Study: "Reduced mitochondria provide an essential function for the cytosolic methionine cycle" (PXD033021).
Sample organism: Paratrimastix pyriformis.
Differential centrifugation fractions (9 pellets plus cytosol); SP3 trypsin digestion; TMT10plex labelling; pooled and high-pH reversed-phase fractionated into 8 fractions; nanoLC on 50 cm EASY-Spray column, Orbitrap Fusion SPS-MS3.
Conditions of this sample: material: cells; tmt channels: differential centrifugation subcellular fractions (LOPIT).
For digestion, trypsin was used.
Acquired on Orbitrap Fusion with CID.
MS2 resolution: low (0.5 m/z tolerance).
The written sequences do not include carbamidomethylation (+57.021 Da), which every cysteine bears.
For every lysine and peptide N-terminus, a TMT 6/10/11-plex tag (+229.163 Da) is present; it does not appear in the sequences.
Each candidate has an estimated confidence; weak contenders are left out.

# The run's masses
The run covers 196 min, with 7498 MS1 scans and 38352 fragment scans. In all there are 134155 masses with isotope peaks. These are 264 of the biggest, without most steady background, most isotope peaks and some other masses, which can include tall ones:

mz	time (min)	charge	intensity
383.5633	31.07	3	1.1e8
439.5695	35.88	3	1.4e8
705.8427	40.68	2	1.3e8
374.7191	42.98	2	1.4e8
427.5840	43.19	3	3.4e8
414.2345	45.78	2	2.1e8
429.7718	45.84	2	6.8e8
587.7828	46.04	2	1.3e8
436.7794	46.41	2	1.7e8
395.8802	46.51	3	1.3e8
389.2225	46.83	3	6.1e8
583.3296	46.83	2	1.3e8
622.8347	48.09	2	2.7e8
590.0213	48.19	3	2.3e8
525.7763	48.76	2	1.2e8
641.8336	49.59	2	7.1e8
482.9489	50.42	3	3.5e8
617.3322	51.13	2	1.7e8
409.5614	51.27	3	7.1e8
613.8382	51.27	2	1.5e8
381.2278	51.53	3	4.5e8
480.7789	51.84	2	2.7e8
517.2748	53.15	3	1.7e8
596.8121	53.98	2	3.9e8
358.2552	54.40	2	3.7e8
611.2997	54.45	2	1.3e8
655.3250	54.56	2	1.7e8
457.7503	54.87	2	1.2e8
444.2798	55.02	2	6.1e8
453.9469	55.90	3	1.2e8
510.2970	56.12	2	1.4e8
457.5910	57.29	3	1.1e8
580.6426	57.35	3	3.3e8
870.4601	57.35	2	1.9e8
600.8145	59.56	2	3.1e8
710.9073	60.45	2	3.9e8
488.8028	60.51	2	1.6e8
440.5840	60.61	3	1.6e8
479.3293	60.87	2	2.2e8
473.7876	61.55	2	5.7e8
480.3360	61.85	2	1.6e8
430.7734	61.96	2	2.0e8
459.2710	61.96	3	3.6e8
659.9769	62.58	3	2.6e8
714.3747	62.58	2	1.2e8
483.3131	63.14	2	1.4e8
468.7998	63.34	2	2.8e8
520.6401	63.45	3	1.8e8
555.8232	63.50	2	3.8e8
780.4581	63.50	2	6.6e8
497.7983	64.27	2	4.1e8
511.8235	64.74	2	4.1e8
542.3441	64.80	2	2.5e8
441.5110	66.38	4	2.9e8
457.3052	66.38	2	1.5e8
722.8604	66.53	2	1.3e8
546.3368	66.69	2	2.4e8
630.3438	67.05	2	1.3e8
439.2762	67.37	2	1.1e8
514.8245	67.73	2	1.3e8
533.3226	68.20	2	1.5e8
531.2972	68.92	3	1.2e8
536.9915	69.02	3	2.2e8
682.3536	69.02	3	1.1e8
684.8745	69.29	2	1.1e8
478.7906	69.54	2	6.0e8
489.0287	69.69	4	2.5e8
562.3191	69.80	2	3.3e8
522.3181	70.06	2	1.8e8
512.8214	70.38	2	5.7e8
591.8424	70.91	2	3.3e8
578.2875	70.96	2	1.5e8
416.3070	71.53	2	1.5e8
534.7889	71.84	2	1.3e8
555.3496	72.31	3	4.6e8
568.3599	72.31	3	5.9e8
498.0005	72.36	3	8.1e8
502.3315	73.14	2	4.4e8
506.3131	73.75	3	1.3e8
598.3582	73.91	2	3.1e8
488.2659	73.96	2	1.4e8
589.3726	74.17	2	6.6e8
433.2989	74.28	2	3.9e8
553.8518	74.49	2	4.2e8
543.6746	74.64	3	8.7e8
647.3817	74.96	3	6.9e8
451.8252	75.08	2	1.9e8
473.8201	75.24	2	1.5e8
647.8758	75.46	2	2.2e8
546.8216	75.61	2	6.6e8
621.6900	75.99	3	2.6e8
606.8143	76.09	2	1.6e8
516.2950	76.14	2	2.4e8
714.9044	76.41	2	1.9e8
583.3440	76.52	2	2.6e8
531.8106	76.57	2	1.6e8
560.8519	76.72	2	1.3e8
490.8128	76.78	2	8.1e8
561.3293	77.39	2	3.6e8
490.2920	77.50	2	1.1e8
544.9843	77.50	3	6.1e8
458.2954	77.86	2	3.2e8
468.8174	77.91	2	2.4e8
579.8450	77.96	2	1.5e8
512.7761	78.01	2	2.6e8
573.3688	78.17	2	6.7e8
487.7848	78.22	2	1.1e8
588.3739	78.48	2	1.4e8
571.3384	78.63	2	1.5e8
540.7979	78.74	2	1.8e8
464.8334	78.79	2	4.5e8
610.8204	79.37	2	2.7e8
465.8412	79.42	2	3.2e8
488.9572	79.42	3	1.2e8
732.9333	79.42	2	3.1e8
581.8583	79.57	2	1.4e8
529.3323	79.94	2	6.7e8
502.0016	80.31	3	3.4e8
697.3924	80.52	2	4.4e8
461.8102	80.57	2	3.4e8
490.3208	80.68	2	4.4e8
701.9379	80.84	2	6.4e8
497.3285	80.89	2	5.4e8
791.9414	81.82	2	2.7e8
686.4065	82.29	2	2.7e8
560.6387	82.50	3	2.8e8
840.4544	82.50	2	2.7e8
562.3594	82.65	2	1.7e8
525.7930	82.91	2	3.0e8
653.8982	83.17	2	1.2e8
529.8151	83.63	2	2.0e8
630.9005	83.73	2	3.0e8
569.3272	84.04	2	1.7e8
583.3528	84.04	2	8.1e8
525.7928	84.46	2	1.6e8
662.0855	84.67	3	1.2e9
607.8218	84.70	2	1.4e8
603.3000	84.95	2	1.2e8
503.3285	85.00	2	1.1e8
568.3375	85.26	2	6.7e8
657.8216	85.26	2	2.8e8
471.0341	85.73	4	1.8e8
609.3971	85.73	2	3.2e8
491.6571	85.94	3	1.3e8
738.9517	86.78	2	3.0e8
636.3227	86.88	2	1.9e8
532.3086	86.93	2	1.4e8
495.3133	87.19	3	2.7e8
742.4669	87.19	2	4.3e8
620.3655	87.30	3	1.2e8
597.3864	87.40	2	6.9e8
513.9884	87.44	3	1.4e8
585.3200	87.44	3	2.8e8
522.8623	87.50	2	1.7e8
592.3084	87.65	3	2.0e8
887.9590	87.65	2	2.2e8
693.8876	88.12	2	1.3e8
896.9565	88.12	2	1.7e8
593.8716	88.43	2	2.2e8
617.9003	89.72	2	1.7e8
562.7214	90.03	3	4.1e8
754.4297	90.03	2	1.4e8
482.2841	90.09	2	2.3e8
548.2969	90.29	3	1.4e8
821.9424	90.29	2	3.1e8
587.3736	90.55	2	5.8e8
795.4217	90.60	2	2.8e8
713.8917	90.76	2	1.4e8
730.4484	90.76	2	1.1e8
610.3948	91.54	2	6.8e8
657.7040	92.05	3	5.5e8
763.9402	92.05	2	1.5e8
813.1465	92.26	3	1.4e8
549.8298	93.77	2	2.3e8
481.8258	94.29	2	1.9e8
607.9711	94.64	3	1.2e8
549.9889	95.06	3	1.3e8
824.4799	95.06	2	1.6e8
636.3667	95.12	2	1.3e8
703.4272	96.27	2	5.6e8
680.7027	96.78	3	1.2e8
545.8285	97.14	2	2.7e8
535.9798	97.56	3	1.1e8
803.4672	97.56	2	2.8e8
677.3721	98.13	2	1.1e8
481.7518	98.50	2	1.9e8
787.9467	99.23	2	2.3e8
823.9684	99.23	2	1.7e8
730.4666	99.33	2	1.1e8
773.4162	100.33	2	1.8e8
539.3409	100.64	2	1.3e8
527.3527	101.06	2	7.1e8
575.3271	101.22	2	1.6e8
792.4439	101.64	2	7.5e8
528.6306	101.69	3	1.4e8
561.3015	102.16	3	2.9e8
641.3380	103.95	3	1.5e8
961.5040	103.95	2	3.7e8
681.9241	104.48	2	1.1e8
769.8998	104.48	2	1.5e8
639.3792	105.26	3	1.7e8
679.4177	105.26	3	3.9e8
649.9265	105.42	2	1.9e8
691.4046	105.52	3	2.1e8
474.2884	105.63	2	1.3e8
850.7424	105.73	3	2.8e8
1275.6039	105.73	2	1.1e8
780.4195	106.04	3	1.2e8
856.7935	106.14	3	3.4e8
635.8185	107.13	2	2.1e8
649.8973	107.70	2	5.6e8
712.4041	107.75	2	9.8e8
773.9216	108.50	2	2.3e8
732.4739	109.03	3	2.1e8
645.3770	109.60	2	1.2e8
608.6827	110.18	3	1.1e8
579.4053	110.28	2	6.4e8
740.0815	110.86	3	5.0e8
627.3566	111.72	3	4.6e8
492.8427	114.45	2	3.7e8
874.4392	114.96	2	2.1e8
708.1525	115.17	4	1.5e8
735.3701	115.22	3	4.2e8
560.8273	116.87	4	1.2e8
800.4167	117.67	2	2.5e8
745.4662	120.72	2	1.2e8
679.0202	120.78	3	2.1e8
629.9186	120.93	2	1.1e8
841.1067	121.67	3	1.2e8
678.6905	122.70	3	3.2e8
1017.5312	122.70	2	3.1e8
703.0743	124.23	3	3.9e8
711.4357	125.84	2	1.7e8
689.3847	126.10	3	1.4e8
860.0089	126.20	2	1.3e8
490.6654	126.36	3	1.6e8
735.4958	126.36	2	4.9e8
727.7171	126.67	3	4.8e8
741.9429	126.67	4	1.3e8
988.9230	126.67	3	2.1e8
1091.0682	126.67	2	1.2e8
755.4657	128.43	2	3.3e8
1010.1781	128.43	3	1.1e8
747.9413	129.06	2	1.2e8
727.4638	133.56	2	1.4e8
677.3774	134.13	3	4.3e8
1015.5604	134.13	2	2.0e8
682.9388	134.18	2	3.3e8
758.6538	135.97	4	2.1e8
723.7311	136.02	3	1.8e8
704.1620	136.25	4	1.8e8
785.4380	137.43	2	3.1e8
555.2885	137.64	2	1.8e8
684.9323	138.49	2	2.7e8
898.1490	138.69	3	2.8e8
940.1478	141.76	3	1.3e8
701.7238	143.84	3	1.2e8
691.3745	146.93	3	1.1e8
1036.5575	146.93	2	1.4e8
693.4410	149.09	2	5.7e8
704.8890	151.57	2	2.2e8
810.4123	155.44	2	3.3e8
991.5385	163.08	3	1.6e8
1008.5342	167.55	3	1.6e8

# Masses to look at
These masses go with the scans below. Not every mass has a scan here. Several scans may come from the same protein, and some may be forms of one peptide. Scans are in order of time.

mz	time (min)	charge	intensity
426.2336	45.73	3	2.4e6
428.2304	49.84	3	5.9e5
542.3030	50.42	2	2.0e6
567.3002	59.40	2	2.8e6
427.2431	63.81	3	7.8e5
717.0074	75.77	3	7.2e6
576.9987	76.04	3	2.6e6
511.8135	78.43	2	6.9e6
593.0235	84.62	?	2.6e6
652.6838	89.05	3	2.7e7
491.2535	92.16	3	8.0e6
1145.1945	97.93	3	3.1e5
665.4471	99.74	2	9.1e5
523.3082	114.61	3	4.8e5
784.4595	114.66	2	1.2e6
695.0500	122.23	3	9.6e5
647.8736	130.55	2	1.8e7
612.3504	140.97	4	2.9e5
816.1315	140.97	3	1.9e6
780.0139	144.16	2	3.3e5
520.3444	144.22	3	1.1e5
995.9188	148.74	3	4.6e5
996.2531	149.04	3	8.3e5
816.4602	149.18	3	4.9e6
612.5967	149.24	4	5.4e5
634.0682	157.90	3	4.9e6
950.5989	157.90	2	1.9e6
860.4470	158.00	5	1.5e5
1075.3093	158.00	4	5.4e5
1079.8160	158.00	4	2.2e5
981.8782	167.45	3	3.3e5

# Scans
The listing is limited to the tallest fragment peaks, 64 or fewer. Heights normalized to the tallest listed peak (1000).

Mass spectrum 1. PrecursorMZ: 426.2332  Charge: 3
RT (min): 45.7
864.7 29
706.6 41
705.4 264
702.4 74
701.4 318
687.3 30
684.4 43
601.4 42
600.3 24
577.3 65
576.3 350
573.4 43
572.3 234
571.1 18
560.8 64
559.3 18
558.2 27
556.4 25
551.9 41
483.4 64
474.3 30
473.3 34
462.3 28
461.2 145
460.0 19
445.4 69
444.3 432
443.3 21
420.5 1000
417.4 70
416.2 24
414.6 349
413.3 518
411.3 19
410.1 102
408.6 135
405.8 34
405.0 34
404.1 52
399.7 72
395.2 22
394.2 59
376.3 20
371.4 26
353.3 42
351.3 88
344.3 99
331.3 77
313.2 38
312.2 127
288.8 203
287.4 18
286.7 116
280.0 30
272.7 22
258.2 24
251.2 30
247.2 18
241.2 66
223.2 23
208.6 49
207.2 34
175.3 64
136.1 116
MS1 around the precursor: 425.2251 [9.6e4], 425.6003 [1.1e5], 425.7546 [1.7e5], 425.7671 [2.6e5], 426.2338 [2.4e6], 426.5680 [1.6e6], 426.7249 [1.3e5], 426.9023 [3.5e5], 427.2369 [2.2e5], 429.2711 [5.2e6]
Putative IDs:
#1 TIQEYTHR - 0.99
Source protein: RNA helicase (PAPYR_7785, A0ABQ8UFG0)
What each peak is:
136.1  Imm-Y
175.3  y1
207.2  y3 2+
286.7  b3 2+
288.8  y4 2+
312.2  y2
331.3  b1
344.3  y5-H2O 2+
351.3  b4 2+
353.3  y5 2+
408.6  y6-NH3 2+ or y6-H2O 2+
413.3  y3
417.4  y6 2+
420.5  precursor-H2O 3+
444.3  b2
445.4  b2 13C
483.4  b6 2+
551.9  b7 2+
572.3  b3
573.4  b3 13C
576.3  y4
577.3  y4 13C
701.4  b4
702.4  b4 13C
705.4  y5

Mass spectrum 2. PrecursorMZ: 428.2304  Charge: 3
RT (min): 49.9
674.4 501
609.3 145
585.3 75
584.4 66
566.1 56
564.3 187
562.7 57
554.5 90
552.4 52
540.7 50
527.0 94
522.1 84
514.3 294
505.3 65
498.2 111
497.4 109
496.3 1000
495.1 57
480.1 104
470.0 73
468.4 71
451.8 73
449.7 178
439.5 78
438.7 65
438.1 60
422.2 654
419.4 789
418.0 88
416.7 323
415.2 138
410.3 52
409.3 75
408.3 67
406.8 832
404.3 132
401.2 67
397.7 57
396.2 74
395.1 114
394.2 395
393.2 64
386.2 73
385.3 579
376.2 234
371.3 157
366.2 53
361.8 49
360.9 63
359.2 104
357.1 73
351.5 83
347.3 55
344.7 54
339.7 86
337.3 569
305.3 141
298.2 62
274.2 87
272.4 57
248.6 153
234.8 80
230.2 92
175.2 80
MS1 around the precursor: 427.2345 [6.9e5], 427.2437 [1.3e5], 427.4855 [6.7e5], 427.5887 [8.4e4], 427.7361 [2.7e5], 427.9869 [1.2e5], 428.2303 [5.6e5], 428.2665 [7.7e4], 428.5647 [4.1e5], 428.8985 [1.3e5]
Putative IDs:
#1 EHLCEPLR - 0.99
Source protein: Adaptor protein complex 1/2 (AP-1/2) (PAPYR_2423, A0ABQ8UQC8)
What each peak is:
175.2  y1
248.6  b2 2+ or y4-H2O 2+
305.3  b3 2+
359.2  b1
376.2  b4-H2O 2+
385.3  y3
386.2  y3 13C
394.2  y6 2+
422.2  precursor-H2O 3+
449.7  b5 2+
496.3  b2
497.4  b2 13C
498.2  b6 2+
514.3  y4
609.3  b3
674.4  y5

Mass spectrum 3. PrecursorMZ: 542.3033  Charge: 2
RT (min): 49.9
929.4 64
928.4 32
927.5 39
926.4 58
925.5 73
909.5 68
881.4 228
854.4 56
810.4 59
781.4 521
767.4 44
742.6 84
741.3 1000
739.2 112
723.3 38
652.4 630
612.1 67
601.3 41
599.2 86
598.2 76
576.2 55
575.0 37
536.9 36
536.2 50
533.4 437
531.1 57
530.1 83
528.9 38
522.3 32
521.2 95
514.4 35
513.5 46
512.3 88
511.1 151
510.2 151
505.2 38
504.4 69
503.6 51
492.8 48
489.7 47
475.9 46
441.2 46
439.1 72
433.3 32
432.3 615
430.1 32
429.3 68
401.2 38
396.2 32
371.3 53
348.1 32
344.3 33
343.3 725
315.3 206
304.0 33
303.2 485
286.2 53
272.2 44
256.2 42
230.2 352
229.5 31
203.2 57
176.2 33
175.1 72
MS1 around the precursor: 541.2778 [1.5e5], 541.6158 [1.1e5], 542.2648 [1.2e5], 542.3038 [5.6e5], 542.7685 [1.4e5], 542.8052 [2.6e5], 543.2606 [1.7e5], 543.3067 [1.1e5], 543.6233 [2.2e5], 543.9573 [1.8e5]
Putative IDs:
#1 LPPDEQR - 0.65
#2 anything else - 0.35
Source protein: Coiled-coil domain-containing protein 47 (PAPYR_8039, A0ABQ8UEV3), if the peptide is right
What each peak is:
175.1  y1
286.2  y2-NH3
303.2  y2
315.3  a1
343.3  b1
432.3  y3
433.3  y3 13C
533.4  precursor-H2O 2+
652.4  b4
723.3  y6-H2O
741.3  y6
781.4  b5
909.5  b6

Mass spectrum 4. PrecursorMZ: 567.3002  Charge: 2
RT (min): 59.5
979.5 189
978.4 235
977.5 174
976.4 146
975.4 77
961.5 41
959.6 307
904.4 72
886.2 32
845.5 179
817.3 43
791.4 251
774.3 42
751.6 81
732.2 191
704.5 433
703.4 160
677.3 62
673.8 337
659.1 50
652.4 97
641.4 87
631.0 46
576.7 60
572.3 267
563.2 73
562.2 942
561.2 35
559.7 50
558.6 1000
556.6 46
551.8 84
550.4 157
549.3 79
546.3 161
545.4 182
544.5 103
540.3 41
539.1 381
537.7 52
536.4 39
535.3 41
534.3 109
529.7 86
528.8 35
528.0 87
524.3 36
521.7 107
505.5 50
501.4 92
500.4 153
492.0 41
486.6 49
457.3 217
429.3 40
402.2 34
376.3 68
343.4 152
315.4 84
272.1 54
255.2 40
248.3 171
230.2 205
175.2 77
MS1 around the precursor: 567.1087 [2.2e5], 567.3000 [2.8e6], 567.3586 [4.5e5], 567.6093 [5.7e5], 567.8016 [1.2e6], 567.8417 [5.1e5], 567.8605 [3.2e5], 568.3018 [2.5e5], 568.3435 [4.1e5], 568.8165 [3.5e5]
Putative IDs:
#1 LNDCLNR - 0.99
Source protein: RNA helicase (PAPYR_7785, A0ABQ8UFG0)
What each peak is:
175.2  y1
272.1  y2-NH3
315.4  a1
343.4  b1
402.2  y3
429.3  a2
457.3  b2
558.6  precursor-H2O 2+
562.2  y4
563.2  y4 13C
572.3  b3
677.3  y5
732.2  b4
774.3  y6-NH3
791.4  y6
845.5  b5
959.6  b6

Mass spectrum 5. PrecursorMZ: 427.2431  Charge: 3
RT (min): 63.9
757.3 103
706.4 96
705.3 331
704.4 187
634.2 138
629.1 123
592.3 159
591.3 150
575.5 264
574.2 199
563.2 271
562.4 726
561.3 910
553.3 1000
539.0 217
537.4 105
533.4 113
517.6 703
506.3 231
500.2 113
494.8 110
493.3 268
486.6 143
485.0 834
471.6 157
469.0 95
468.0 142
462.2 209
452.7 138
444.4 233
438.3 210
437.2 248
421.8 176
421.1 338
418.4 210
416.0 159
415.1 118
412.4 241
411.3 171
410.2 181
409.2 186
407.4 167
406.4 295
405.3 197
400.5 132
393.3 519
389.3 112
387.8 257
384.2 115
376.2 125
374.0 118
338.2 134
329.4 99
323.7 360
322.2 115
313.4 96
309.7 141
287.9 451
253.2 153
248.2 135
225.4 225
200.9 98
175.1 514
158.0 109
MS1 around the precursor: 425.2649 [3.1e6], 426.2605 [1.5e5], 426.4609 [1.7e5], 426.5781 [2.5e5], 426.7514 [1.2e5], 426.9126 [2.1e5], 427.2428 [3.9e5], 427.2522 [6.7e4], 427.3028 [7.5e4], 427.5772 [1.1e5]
Putative IDs:
#1 RMEQIFAR - 0.98
Source protein: RNA helicase (PAPYR_7785, A0ABQ8UFG0)
What each peak is:
175.1  y1
323.7  b3 2+
387.8  b4 2+
393.3  y3
444.4  b5 2+
506.3  y4
517.6  b6 2+ or b2
553.3  b7 2+

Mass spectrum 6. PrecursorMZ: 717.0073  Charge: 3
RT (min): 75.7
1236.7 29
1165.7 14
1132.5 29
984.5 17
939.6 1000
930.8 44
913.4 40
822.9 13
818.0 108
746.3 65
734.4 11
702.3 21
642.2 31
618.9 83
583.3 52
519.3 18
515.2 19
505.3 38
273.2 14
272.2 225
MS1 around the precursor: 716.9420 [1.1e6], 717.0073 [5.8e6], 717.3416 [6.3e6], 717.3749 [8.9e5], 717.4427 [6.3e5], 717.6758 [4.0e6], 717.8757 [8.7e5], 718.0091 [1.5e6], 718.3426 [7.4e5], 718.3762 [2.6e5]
Putative IDs:
#1 CDLQPGHQAPWDGADPR - 0.90
Source protein: Adaptor protein complex 1/2 (AP-1/2) (PAPYR_2423, A0ABQ8UQC8)
What each peak is:
272.2  y2
505.3  b2
515.2  y5
583.3  b8 2+
618.9  b9 2+
702.3  y13 2+
746.3  b4
818.0  b12 2+
913.4  y8
939.6  b15 2+
984.5  y9
1165.7  b8
1236.7  b9

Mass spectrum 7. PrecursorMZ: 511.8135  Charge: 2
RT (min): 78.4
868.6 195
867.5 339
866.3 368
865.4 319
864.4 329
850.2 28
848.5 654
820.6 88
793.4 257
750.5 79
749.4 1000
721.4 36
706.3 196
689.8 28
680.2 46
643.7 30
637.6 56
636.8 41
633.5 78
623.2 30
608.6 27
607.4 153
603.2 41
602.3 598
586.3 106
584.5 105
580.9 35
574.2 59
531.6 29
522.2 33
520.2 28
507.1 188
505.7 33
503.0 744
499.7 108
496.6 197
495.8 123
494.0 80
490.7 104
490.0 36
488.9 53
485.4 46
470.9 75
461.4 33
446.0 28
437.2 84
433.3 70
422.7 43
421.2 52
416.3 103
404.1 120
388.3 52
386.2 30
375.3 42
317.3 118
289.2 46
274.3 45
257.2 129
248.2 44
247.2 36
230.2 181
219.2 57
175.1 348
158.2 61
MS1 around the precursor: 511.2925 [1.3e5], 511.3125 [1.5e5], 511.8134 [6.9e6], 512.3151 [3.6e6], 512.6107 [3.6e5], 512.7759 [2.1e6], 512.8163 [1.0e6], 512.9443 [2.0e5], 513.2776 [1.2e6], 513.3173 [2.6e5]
Putative IDs:
#1 SVSVFVR - 0.99
Source protein: Adaptor protein complex 1/2 (AP-1/2) (PAPYR_2423, A0ABQ8UQC8)
What each peak is:
175.1  y1
257.2  y2-NH3
274.3  y2
289.2  a1
317.3  b1
388.3  a2
404.1  y3-NH3
416.3  b2
421.2  y3
485.4  b3-H2O
503.0  precursor-H2O 2+
602.3  b4
603.2  b4 13C
607.4  y5
706.3  y6
749.4  b5
750.5  b5 13C
848.5  b6

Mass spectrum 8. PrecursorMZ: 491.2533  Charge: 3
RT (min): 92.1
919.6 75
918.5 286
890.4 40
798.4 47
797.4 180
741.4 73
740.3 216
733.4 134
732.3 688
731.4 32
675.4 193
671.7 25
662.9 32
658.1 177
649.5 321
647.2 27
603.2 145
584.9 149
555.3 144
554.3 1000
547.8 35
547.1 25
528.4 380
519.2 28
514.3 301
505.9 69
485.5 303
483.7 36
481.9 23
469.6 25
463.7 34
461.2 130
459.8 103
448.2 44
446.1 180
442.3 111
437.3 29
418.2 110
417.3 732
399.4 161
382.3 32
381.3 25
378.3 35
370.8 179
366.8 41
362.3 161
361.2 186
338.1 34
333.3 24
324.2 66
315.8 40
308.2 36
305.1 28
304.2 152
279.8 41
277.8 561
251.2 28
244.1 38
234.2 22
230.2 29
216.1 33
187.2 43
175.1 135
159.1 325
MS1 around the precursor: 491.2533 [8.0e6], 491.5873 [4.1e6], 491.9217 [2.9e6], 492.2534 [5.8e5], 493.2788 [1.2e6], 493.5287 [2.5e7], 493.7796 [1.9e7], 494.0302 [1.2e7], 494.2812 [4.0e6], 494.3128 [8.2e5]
Putative IDs:
#1 MQWGWHLER - 0.99
Source protein: Coiled-coil domain-containing protein 47 (PAPYR_8039, A0ABQ8UEV3)
What each peak is:
159.1  Imm-W
175.1  y1
277.8  y4 2+
304.2  y2
333.3  a1
361.2  b1
366.8  b4 2+
370.8  y5 2+
399.4  y6 2+
417.3  y3
418.2  y3 13C
459.8  b5 2+
461.2  a2
485.5  precursor-H2O 3+
528.4  b6 2+
554.3  y4
555.3  y4 13C
584.9  b7 2+
649.5  b8 2+
675.4  b3
732.3  b4
733.4  b4 13C
740.3  y5
741.4  y5 13C
797.4  y6
798.4  y6 13C
918.5  b5
919.6  b5 13C

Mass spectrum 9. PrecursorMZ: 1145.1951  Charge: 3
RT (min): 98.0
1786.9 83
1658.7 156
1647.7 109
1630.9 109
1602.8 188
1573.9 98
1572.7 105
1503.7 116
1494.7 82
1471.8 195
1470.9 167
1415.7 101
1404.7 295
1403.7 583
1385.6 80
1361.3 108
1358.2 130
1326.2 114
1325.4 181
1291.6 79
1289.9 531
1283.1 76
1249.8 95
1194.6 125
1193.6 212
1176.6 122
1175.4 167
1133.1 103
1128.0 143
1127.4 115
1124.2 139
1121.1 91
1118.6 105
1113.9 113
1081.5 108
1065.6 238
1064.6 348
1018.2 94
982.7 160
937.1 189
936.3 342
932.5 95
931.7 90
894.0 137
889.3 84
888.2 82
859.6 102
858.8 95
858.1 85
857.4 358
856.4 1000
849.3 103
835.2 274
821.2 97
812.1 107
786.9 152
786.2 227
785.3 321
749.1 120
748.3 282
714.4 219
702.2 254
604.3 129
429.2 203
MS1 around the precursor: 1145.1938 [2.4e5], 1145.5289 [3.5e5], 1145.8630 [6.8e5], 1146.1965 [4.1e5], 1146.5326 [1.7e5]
Putative IDs:
#1 AQPGMAAPQM(ox)ELTSGADEPIEGATSGSGDDAAR - 0.99
Source protein: Adaptor protein complex 1/2 (AP-1/2) (PAPYR_2423, A0ABQ8UQC8)
What each peak is:
429.2  b2
604.3  y6
714.4  b5
748.3  y8
749.1  y8 13C
785.3  b6
835.2  y9
856.4  b7
857.4  b7 13C
859.6  y18 2+
888.2  y19 2+
894.0  b16 2+
931.7  y20 2+
936.3  y10
982.7  y21 2+
1064.6  b19 2+ or y12
1081.5  b9
1121.1  b20 2+
1175.4  y13-H2O
1193.6  y13
1194.6  y13 13C
1249.8  b23 2+
1289.9  y26 2+
1325.4  y27 2+
1385.6  y15-H2O
1403.7  y15
1404.7  y15 13C
1415.7  b27 2+
1503.7  y31 2+
1647.7  y17
1658.7  b14
1786.9  b16

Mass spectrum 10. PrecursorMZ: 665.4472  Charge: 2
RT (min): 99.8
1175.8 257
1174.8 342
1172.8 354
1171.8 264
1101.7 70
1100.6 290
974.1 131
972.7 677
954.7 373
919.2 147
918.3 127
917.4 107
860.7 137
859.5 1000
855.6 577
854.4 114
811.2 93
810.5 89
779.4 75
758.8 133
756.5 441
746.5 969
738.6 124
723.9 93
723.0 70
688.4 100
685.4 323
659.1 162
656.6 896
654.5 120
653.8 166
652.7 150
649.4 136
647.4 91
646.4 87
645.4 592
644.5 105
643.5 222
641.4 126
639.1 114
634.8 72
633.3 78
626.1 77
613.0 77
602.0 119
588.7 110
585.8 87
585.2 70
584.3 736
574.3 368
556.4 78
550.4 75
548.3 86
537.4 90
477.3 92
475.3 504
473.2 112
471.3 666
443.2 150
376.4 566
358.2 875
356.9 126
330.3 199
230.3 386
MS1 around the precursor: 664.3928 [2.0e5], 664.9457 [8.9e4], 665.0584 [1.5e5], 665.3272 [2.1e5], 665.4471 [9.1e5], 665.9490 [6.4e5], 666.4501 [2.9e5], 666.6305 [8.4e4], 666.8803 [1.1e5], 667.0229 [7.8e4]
Putative IDs:
#1 QILTAVVK - 0.99
Source protein: Adaptor protein complex 1/2 (AP-1/2) (PAPYR_2423, A0ABQ8UQC8)
What each peak is:
330.3  a1
358.2  b1
376.4  y1
443.2  a2
471.3  b2
475.3  y2
574.3  y3
584.3  b3
585.2  b3 13C
645.4  y4
646.4  y4 13C
656.6  precursor-H2O 2+
685.4  b4
738.6  b5-H2O
746.5  y5
756.5  b5
855.6  b6
859.5  y6
954.7  b7
972.7  y7

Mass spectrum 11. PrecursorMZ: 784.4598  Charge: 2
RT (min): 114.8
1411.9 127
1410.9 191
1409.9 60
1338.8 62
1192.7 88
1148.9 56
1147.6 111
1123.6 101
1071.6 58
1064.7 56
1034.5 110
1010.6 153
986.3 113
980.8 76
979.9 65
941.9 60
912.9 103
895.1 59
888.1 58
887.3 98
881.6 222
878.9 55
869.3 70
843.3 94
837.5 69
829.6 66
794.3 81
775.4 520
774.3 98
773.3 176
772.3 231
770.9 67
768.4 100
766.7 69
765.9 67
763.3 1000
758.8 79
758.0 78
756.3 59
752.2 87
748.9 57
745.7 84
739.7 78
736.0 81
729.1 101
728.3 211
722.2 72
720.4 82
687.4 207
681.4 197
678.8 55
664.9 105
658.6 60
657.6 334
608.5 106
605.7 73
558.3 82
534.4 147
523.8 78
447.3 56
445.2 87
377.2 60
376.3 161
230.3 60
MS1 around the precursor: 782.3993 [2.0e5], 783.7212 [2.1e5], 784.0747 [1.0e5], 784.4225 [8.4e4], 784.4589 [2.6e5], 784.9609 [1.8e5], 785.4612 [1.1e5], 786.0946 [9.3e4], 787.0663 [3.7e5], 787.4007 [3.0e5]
Putative IDs:
#1 SQLESLFSAK - 0.99
Source protein: RNA helicase (PAPYR_7785, A0ABQ8UFG0)
What each peak is:
376.3  y1
445.2  b2
447.3  y2
534.4  y3
558.3  b3
681.4  y4
687.4  b4
756.3  b5-H2O
775.4  precursor-H2O 2+
869.3  b6-H2O
881.6  y6
1010.6  y7
1034.5  b7
1123.6  y8
1192.7  b9

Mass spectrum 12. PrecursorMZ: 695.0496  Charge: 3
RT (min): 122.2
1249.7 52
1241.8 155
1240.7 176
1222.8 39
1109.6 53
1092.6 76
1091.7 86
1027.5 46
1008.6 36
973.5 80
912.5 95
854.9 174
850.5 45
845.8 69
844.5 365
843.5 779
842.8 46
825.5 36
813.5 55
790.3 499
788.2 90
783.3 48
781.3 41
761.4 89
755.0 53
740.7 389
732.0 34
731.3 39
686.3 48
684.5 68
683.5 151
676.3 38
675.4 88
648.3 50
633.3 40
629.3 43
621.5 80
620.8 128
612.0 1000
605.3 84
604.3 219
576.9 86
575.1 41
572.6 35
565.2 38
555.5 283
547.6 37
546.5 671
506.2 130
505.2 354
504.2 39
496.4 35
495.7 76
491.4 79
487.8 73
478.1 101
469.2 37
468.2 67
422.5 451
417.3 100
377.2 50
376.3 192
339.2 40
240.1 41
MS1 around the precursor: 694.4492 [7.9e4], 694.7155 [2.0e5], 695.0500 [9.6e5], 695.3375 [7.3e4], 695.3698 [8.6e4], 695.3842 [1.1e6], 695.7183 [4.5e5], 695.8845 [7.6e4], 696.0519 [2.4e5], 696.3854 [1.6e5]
Putative IDs:
#1 QTLMFSATMPAAVEK - 0.99
Source protein: RNA helicase (PAPYR_7785, A0ABQ8UFG0)
What each peak is:
376.3  y1
377.2  y1 13C
422.5  y6 2+
487.8  y7 2+
505.2  y2
506.2  y2 13C
546.5  b8-H2O 2+
555.5  b8 2+
604.3  y3
605.3  y3 13C
612.0  b9-H2O 2+
620.8  b9 2+
675.4  y4
676.3  y4 13C
686.3  b4-NH3
731.3  b12-H2O 2+
740.7  b12 2+
790.3  b13 2+
825.5  y6-H2O
843.5  y6
844.5  y6 13C
850.5  b5
1008.6  b7
1109.6  b8
1240.7  b9
1241.8  b9 13C

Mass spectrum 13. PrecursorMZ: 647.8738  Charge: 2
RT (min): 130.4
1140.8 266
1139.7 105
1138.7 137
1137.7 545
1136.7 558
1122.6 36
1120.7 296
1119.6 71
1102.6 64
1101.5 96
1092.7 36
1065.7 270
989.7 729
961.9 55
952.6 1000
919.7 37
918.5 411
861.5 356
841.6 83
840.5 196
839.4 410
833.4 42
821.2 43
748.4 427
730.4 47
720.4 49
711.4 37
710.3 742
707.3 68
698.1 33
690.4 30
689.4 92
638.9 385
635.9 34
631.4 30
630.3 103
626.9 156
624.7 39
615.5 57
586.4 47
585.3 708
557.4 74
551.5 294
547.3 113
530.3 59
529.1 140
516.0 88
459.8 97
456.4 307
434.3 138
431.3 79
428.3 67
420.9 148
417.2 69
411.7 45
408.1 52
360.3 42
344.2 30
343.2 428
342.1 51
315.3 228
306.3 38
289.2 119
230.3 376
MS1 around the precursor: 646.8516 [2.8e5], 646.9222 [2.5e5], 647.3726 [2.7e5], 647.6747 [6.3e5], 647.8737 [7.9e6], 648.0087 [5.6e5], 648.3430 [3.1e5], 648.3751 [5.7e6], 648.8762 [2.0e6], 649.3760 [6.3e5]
Putative IDs:
#1 LLEYLGAMR - 0.99
Source protein: Coiled-coil domain-containing protein 47 (PAPYR_8039, A0ABQ8UEV3)
What each peak is:
289.2  y2-NH3
315.3  a1
343.2  b1
417.2  y4-NH3
428.3  a2
434.3  y4
456.4  b2
547.3  y5
557.4  a3
585.3  b3
586.4  b3 13C
638.9  precursor-H2O 2+
710.3  y6
711.4  y6 13C
720.4  a4
730.4  b4-H2O
748.4  b4
839.4  y7
840.5  y7 13C
861.5  b5
918.5  b6
919.7  b6 13C
952.6  y8
989.7  b7
1092.7  a8
1120.7  b8

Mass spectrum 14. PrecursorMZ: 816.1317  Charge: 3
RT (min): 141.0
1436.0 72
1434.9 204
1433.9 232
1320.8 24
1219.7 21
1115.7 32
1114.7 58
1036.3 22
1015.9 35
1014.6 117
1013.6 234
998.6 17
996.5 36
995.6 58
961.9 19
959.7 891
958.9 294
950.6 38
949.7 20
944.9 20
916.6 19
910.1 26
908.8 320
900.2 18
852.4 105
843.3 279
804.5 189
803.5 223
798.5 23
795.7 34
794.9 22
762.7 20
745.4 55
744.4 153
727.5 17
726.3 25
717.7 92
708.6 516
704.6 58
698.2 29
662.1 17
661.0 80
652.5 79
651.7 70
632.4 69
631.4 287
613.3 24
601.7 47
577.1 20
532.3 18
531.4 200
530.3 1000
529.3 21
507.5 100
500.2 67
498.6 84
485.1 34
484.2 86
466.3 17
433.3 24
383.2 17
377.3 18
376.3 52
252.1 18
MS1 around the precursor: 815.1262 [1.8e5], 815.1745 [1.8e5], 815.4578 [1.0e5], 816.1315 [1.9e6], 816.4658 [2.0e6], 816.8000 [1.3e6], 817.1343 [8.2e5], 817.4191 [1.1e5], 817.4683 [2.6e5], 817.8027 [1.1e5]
Putative IDs:
#1 NGFGVVPSTMTLPTALTPGK - 0.99
Source protein: Adaptor protein complex 1/2 (AP-1/2) (PAPYR_2423, A0ABQ8UQC8)
What each peak is:
376.3  y1
377.3  y1 13C
433.3  y2
507.5  y8 2+
530.3  y3
531.4  y3 13C
613.3  y4-H2O
631.4  y4
632.4  y4 13C
661.0  b11 2+
708.6  b12-H2O 2+
717.7  b12 2+
744.4  y5
745.4  y5 13C
798.5  y6-NH3
803.5  b6
843.3  b15-H2O 2+ or b15-NH3 2+
852.4  b15 2+
908.8  b16 2+
916.6  y7
958.9  b17 2+
995.6  y8-H2O
996.5  y8-H2O 13C
1013.6  y8
1014.6  y8 13C
1219.7  b10
1433.9  b12
1434.9  b12 13C

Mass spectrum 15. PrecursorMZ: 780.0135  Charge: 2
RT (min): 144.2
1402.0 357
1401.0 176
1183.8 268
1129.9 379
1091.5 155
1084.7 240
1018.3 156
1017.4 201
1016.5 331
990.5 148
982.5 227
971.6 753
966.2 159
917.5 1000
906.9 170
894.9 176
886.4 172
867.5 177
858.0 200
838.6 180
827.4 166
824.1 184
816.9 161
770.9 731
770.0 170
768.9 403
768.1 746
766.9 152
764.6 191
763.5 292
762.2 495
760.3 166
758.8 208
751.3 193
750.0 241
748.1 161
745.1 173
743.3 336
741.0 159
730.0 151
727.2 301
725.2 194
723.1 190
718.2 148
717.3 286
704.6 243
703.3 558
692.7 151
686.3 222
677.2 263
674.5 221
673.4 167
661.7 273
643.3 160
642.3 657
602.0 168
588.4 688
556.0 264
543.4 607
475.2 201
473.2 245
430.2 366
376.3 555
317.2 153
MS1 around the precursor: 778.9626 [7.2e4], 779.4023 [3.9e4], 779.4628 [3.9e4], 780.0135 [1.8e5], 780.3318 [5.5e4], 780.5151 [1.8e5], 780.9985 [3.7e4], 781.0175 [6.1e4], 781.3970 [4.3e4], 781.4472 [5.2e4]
Putative IDs:
#1 SLLVTLDLVK - 0.99
Source protein: Coiled-coil domain-containing protein 47 (PAPYR_8039, A0ABQ8UEV3)
What each peak is:
317.2  b1
376.3  y1
430.2  b2
475.2  y2
543.4  b3
588.4  y3
642.3  b4
643.3  b4 13C
686.3  y4-NH3
703.3  y4
743.3  b5
770.9  precursor-H2O 2+
838.6  b6-H2O
917.5  y6
971.6  b7
1016.5  y7
1017.4  y7 13C
1084.7  b8
1129.9  y8
1183.8  b9

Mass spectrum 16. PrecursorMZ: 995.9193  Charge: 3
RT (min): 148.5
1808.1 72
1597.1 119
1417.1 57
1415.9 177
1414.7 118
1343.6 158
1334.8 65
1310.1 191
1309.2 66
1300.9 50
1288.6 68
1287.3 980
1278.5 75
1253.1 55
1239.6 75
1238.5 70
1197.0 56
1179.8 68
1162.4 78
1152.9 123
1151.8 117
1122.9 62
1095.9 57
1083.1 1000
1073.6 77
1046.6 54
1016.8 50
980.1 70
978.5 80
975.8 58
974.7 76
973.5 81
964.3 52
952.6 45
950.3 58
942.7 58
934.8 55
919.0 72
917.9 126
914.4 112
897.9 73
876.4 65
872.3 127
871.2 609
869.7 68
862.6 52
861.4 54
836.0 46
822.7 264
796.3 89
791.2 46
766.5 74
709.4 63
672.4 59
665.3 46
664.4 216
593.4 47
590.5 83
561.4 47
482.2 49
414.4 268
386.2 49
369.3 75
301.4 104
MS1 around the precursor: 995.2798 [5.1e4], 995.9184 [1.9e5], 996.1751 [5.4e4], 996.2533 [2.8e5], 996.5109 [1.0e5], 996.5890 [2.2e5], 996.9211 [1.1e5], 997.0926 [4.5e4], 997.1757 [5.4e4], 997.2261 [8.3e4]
Putative IDs:
#1 ALPPVDKPLTQTDELLSNILPPR - 0.99
Source protein: RNA helicase (PAPYR_7785, A0ABQ8UFG0)
What each peak is:
301.4  b1
369.3  y3
414.4  b2
590.5  b7 2+ or b4-H2O
709.4  y6
822.7  b6
917.9  b13 2+
973.5  b14-H2O 2+
1083.1  y17 2+
1095.9  b16 2+
1151.8  y10
1179.8  b7
1238.5  y20 2+
1253.1  b19 2+
1343.6  y22 2+
1597.1  y14

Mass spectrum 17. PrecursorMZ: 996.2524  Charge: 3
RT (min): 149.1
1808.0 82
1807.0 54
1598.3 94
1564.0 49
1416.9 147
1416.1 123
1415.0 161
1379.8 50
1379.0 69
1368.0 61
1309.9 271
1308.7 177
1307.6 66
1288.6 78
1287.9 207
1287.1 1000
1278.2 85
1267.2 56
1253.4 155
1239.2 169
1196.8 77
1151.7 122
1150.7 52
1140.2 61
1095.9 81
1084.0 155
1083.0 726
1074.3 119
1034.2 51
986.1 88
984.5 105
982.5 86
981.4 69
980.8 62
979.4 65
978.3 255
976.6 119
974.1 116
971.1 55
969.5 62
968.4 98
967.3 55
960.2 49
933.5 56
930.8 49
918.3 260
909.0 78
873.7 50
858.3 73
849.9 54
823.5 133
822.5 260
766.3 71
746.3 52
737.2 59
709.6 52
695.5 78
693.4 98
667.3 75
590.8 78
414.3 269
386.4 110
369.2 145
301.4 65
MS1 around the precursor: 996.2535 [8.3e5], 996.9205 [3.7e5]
Putative IDs:
#1 ALPPVDKPLTQTDELLSNILPPR as its M+1 isotope - 0.95
Source protein: RNA helicase (PAPYR_7785, A0ABQ8UFG0)
What each peak is:
301.4  b1
369.2  y3
386.4  a2
414.3  b2
695.5  b9 2+
709.6  y6
746.3  b10 2+
822.5  b6
823.5  b6 13C
858.3  y21 3+
909.0  b13-H2O 2+
918.3  b13 2+
982.5  b14 2+
1083.0  y17 2+
1095.9  b16 2+
1140.2  y18 2+
1151.7  y10
1278.2  y21-NH3 2+ or y21-H2O 2+
1287.1  y21 2+
1807.0  y16

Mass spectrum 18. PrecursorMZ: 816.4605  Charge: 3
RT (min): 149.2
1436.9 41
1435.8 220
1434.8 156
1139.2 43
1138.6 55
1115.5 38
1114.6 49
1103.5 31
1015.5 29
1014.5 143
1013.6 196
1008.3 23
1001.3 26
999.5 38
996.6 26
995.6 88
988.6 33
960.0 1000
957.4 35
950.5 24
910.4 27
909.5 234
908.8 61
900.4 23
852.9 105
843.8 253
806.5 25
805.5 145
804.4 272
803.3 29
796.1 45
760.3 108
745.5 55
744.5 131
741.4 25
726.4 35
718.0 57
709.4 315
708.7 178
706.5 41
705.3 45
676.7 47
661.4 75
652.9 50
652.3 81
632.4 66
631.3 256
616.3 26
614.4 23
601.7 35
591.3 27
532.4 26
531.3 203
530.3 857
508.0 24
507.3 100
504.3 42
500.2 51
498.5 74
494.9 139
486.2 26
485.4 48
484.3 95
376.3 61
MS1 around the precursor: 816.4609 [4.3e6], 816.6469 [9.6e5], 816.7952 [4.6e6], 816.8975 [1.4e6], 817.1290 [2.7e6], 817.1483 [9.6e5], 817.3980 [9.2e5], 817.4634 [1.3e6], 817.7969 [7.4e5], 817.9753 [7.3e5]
Against scan 14, this peptide measures about 0.99 Da heavier. The peaks in common include that scan's b11 2+, b12 2+, y1, y3, y4, y5, y8 and y8 2+.
Putative IDs:
#1 N(deam)GFGVVPSTMTLPTALTPGK - 0.90
Source protein: Adaptor protein complex 1/2 (AP-1/2) (PAPYR_2423, A0ABQ8UQC8)
What each peak is:
376.3  y1
494.9  b8 2+
507.3  y8 2+
530.3  y3
531.3  y3 13C
601.7  b10-H2O 2+
631.3  y4
632.4  y4 13C
652.3  b11-H2O 2+
661.4  b11 2+
705.3  b5
718.0  b12 2+
726.4  y5-H2O
744.5  y5
745.5  y5 13C
804.4  b6
805.5  b6 13C
852.9  b15 2+
960.0  b17 2+
988.6  b8
995.6  y8-H2O
1013.6  y8
1014.5  y8 13C
1434.8  b12

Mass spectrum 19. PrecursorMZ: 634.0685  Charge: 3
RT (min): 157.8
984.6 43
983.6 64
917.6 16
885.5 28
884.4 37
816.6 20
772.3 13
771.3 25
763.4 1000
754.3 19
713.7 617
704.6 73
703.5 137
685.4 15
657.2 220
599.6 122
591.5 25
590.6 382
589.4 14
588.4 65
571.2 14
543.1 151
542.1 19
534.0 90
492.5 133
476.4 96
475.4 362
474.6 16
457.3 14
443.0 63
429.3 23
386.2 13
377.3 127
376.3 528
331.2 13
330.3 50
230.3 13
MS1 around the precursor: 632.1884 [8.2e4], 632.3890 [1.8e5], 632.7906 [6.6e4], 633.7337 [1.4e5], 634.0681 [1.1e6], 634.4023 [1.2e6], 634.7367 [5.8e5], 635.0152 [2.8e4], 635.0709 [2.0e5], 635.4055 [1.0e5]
Relative to scan 15, this peptide measures about 341.17 Da heavier. The peaks in common include that scan's y1, y2, y3, y4 and y6. Shifted by that mass: scan 15's b2 to 771.3 (b5 here), b3 to 884.4 (b6 here), b4 to 983.6 (b7 here).
Putative IDs:
#1 NVQSLLVTLDLVK - 0.99
Source protein: Coiled-coil domain-containing protein 47 (PAPYR_8039, A0ABQ8UEV3)
What each peak is:
376.3  y1
377.3  y1 13C
443.0  b6 2+
475.4  y2
476.4  y2 13C
492.5  b7 2+
534.0  b8-H2O 2+
543.1  b8 2+
588.4  y3
589.4  y3 13C
590.6  b9-H2O 2+
599.6  b9 2+
657.2  b10 2+ or y10-NH3 2+
703.5  y4
713.7  b11 2+
763.4  b12 2+
771.3  b5
772.3  b5 13C
816.6  y5
884.4  b6
917.6  y6
983.6  b7
984.6  b7 13C

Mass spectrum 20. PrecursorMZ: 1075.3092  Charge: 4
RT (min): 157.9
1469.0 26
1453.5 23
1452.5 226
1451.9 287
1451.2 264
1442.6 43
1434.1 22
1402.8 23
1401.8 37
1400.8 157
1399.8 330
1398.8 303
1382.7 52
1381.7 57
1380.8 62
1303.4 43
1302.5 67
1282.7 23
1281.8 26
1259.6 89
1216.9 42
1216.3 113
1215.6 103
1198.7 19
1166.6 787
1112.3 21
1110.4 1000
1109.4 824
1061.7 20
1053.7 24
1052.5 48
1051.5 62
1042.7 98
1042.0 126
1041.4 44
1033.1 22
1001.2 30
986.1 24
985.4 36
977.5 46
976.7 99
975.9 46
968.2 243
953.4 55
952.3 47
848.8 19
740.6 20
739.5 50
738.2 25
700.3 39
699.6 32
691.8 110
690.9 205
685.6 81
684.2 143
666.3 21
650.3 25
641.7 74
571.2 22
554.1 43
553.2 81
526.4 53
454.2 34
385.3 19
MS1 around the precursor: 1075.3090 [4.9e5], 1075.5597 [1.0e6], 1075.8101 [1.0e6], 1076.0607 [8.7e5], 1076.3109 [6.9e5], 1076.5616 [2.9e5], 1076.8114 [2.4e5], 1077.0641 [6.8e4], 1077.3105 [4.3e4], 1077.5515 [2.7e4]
Putative IDs:
#1 EYTDVDVFTVPAESSVLPPGVTLNTEHQDLITPVMVR - 0.90
Source protein: Coiled-coil domain-containing protein 47 (PAPYR_8039, A0ABQ8UEV3)
What each peak is:
738.2  b4
952.3  b6
1051.5  b7
1052.5  b7 13C
1109.4  y20 2+
1110.4  y31-H2O 3+
1166.6  b20 2+
1198.7  b8
1215.6  y22 2+
1259.6  y35 3+
1302.5  y24 2+
1398.8  b10
1399.8  b10 13C
1451.2  y27 2+

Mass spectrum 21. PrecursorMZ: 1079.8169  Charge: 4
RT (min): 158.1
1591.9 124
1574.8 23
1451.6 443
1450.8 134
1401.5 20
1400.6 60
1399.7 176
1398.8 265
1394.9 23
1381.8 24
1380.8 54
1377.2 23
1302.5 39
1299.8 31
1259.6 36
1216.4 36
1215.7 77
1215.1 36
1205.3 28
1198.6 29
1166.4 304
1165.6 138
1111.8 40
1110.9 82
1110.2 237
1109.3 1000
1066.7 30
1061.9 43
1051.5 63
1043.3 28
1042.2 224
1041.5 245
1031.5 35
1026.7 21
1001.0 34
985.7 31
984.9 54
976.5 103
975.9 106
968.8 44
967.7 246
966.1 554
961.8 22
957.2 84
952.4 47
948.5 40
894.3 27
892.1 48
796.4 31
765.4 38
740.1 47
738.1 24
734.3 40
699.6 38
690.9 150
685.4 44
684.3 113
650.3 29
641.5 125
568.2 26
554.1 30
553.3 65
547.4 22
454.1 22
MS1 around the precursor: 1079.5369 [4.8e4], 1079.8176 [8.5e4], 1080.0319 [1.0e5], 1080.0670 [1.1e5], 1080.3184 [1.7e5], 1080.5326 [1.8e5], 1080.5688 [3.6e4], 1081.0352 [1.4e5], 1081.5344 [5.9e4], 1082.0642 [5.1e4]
Putative IDs:
#1 EYTDVDVFTVPAESSVLPPGVTLNTEHQDLITPVM(ox)VR as its M+2 isotope - 0.35
#2 EYTDVDVFTVPAESSVLPP(ox)GVTLNTEHQDLITPVMVR as its M+2 isotope - 0.10
#3 EYTDVDVFTVPAESSVLPPGVTLNTEH(ox)QDLITPVMVR as its M+2 isotope - 0.05
#4 anything else - 0.50
These differ only in where the modification sits.
Source protein: Coiled-coil domain-containing protein 47 (PAPYR_8039, A0ABQ8UEV3), if the peptide is right
What each peak is, assuming the first:
952.4  b6
1041.5  y9-H2O or b17 2+
1051.5  b7
1198.6  b8
1299.8  b9
1398.8  b10
1399.7  b10 13C

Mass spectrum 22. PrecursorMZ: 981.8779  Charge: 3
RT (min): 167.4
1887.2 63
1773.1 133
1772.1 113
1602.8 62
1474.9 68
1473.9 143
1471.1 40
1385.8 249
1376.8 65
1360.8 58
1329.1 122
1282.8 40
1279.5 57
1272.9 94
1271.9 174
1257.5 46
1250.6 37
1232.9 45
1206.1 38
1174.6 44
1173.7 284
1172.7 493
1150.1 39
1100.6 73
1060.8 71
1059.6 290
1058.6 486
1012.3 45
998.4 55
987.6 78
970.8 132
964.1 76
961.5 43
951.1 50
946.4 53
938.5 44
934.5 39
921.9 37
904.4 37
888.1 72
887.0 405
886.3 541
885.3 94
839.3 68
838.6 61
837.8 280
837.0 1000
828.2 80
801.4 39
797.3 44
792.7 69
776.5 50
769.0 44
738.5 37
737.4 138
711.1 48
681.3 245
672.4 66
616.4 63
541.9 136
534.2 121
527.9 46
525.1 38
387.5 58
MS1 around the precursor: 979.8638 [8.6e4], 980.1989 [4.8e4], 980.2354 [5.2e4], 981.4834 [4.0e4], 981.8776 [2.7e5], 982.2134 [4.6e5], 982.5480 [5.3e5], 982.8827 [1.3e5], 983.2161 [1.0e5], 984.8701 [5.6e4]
Putative IDs:
#1 VVSNSVATLMEIQAVNPGQEIFVIR - 0.99
Source protein: Adaptor protein complex 1/2 (AP-1/2) (PAPYR_2423, A0ABQ8UQC8)
What each peak is:
534.2  y4
737.4  b12 2+
776.5  y6
801.4  b13 2+
828.2  b14-H2O 2+
837.0  b14 2+
886.3  b7 or b15 2+
904.4  y7
961.5  y8
987.6  b8
1058.6  y9
1059.6  y9 13C
1100.6  b9
1172.7  y10
1173.7  y10 13C
1271.9  y11
1272.9  y11 13C
1329.1  b23 2+
1360.8  b11
1473.9  b12
1474.9  b12 13C
1772.1  b15
1773.1  b15 13C

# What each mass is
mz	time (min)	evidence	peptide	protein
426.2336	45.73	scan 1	TIQEYTHR	RNA helicase (A0ABQ8UFG0)
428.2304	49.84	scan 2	EHLCEPLR	Adaptor protein complex 1/2 (AP-1/2) (A0ABQ8UQC8)
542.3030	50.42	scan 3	LPPDEQR (uncertain)	Coiled-coil domain-containing protein 47 (A0ABQ8UEV3), if the peptide is right
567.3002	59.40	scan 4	LNDCLNR	RNA helicase (A0ABQ8UFG0)
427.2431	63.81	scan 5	RMEQIFAR	RNA helicase (A0ABQ8UFG0)
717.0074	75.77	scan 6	CDLQPGHQAPWDGADPR	Adaptor protein complex 1/2 (AP-1/2) (A0ABQ8UQC8)
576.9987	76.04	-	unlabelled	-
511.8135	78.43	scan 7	SVSVFVR	Adaptor protein complex 1/2 (AP-1/2) (A0ABQ8UQC8)
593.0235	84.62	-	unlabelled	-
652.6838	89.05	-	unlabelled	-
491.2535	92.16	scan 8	MQWGWHLER	Coiled-coil domain-containing protein 47 (A0ABQ8UEV3)
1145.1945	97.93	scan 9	AQPGMAAPQM(ox)ELTSGADEPIEGATSGSGDDAAR	Adaptor protein complex 1/2 (AP-1/2) (A0ABQ8UQC8)
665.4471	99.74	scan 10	QILTAVVK	Adaptor protein complex 1/2 (AP-1/2) (A0ABQ8UQC8)
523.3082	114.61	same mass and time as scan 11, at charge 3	SQLESLFSAK	RNA helicase (A0ABQ8UFG0)
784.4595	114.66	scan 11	SQLESLFSAK	RNA helicase (A0ABQ8UFG0)
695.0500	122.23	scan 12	QTLMFSATMPAAVEK	RNA helicase (A0ABQ8UFG0)
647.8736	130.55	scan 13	LLEYLGAMR	Coiled-coil domain-containing protein 47 (A0ABQ8UEV3)
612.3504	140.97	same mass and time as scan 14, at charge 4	NGFGVVPSTMTLPTALTPGK	Adaptor protein complex 1/2 (AP-1/2) (A0ABQ8UQC8)
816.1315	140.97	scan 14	NGFGVVPSTMTLPTALTPGK	Adaptor protein complex 1/2 (AP-1/2) (A0ABQ8UQC8)
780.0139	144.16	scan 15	SLLVTLDLVK	Coiled-coil domain-containing protein 47 (A0ABQ8UEV3)
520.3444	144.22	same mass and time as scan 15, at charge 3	SLLVTLDLVK	Coiled-coil domain-containing protein 47 (A0ABQ8UEV3)
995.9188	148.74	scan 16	ALPPVDKPLTQTDELLSNILPPR	RNA helicase (A0ABQ8UFG0)
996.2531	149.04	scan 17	ALPPVDKPLTQTDELLSNILPPR as its M+1 isotope	RNA helicase (A0ABQ8UFG0)
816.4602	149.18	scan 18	N(deam)GFGVVPSTMTLPTALTPGK	Adaptor protein complex 1/2 (AP-1/2) (A0ABQ8UQC8)
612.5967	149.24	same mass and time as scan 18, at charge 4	N(deam)GFGVVPSTMTLPTALTPGK	Adaptor protein complex 1/2 (AP-1/2) (A0ABQ8UQC8)
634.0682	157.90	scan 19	NVQSLLVTLDLVK	Coiled-coil domain-containing protein 47 (A0ABQ8UEV3)
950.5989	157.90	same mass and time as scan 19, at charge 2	NVQSLLVTLDLVK	Coiled-coil domain-containing protein 47 (A0ABQ8UEV3)
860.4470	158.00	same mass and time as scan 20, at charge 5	EYTDVDVFTVPAESSVLPPGVTLNTEHQDLITPVMVR	Coiled-coil domain-containing protein 47 (A0ABQ8UEV3)
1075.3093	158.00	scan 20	EYTDVDVFTVPAESSVLPPGVTLNTEHQDLITPVMVR	Coiled-coil domain-containing protein 47 (A0ABQ8UEV3)
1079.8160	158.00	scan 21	EYTDVDVFTVPAESSVLPPGVTLNTEHQDLITPVM(ox)VR as its M+2 isotope (only a guess)	Coiled-coil domain-containing protein 47 (A0ABQ8UEV3), if the peptide is right
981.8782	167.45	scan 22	VVSNSVATLMEIQAVNPGQEIFVIR	Adaptor protein complex 1/2 (AP-1/2) (A0ABQ8UQC8)

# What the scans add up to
- Scans 1, 4, 5, 11, 12, 16 and 17: 6 peptides of RNA helicase (PAPYR_7785, A0ABQ8UFG0). These scans cover residues 602-608, 664-678, 936-943, 1003-1010, 1072-1094 and 1266-1275 of its 1278 residues.
- Scans 2, 6, 7, 9, 10, 14, 18 and 22: 7 peptides of Adaptor protein complex 1/2 (AP-1/2) (PAPYR_2423, A0ABQ8UQC8). These scans cover residues 121-128, 177-201, 485-492, 594-626 and 748-791 of its 935 residues.
- Scans 8, 13, 15, 19 and 20: 5 peptides of Coiled-coil domain-containing protein 47 (PAPYR_8039, A0ABQ8UEV3). These scans cover residues 34-42, 114-126, 175-211 and 342-350 of its 444 residues. Scans 3 and 21 may belong here too.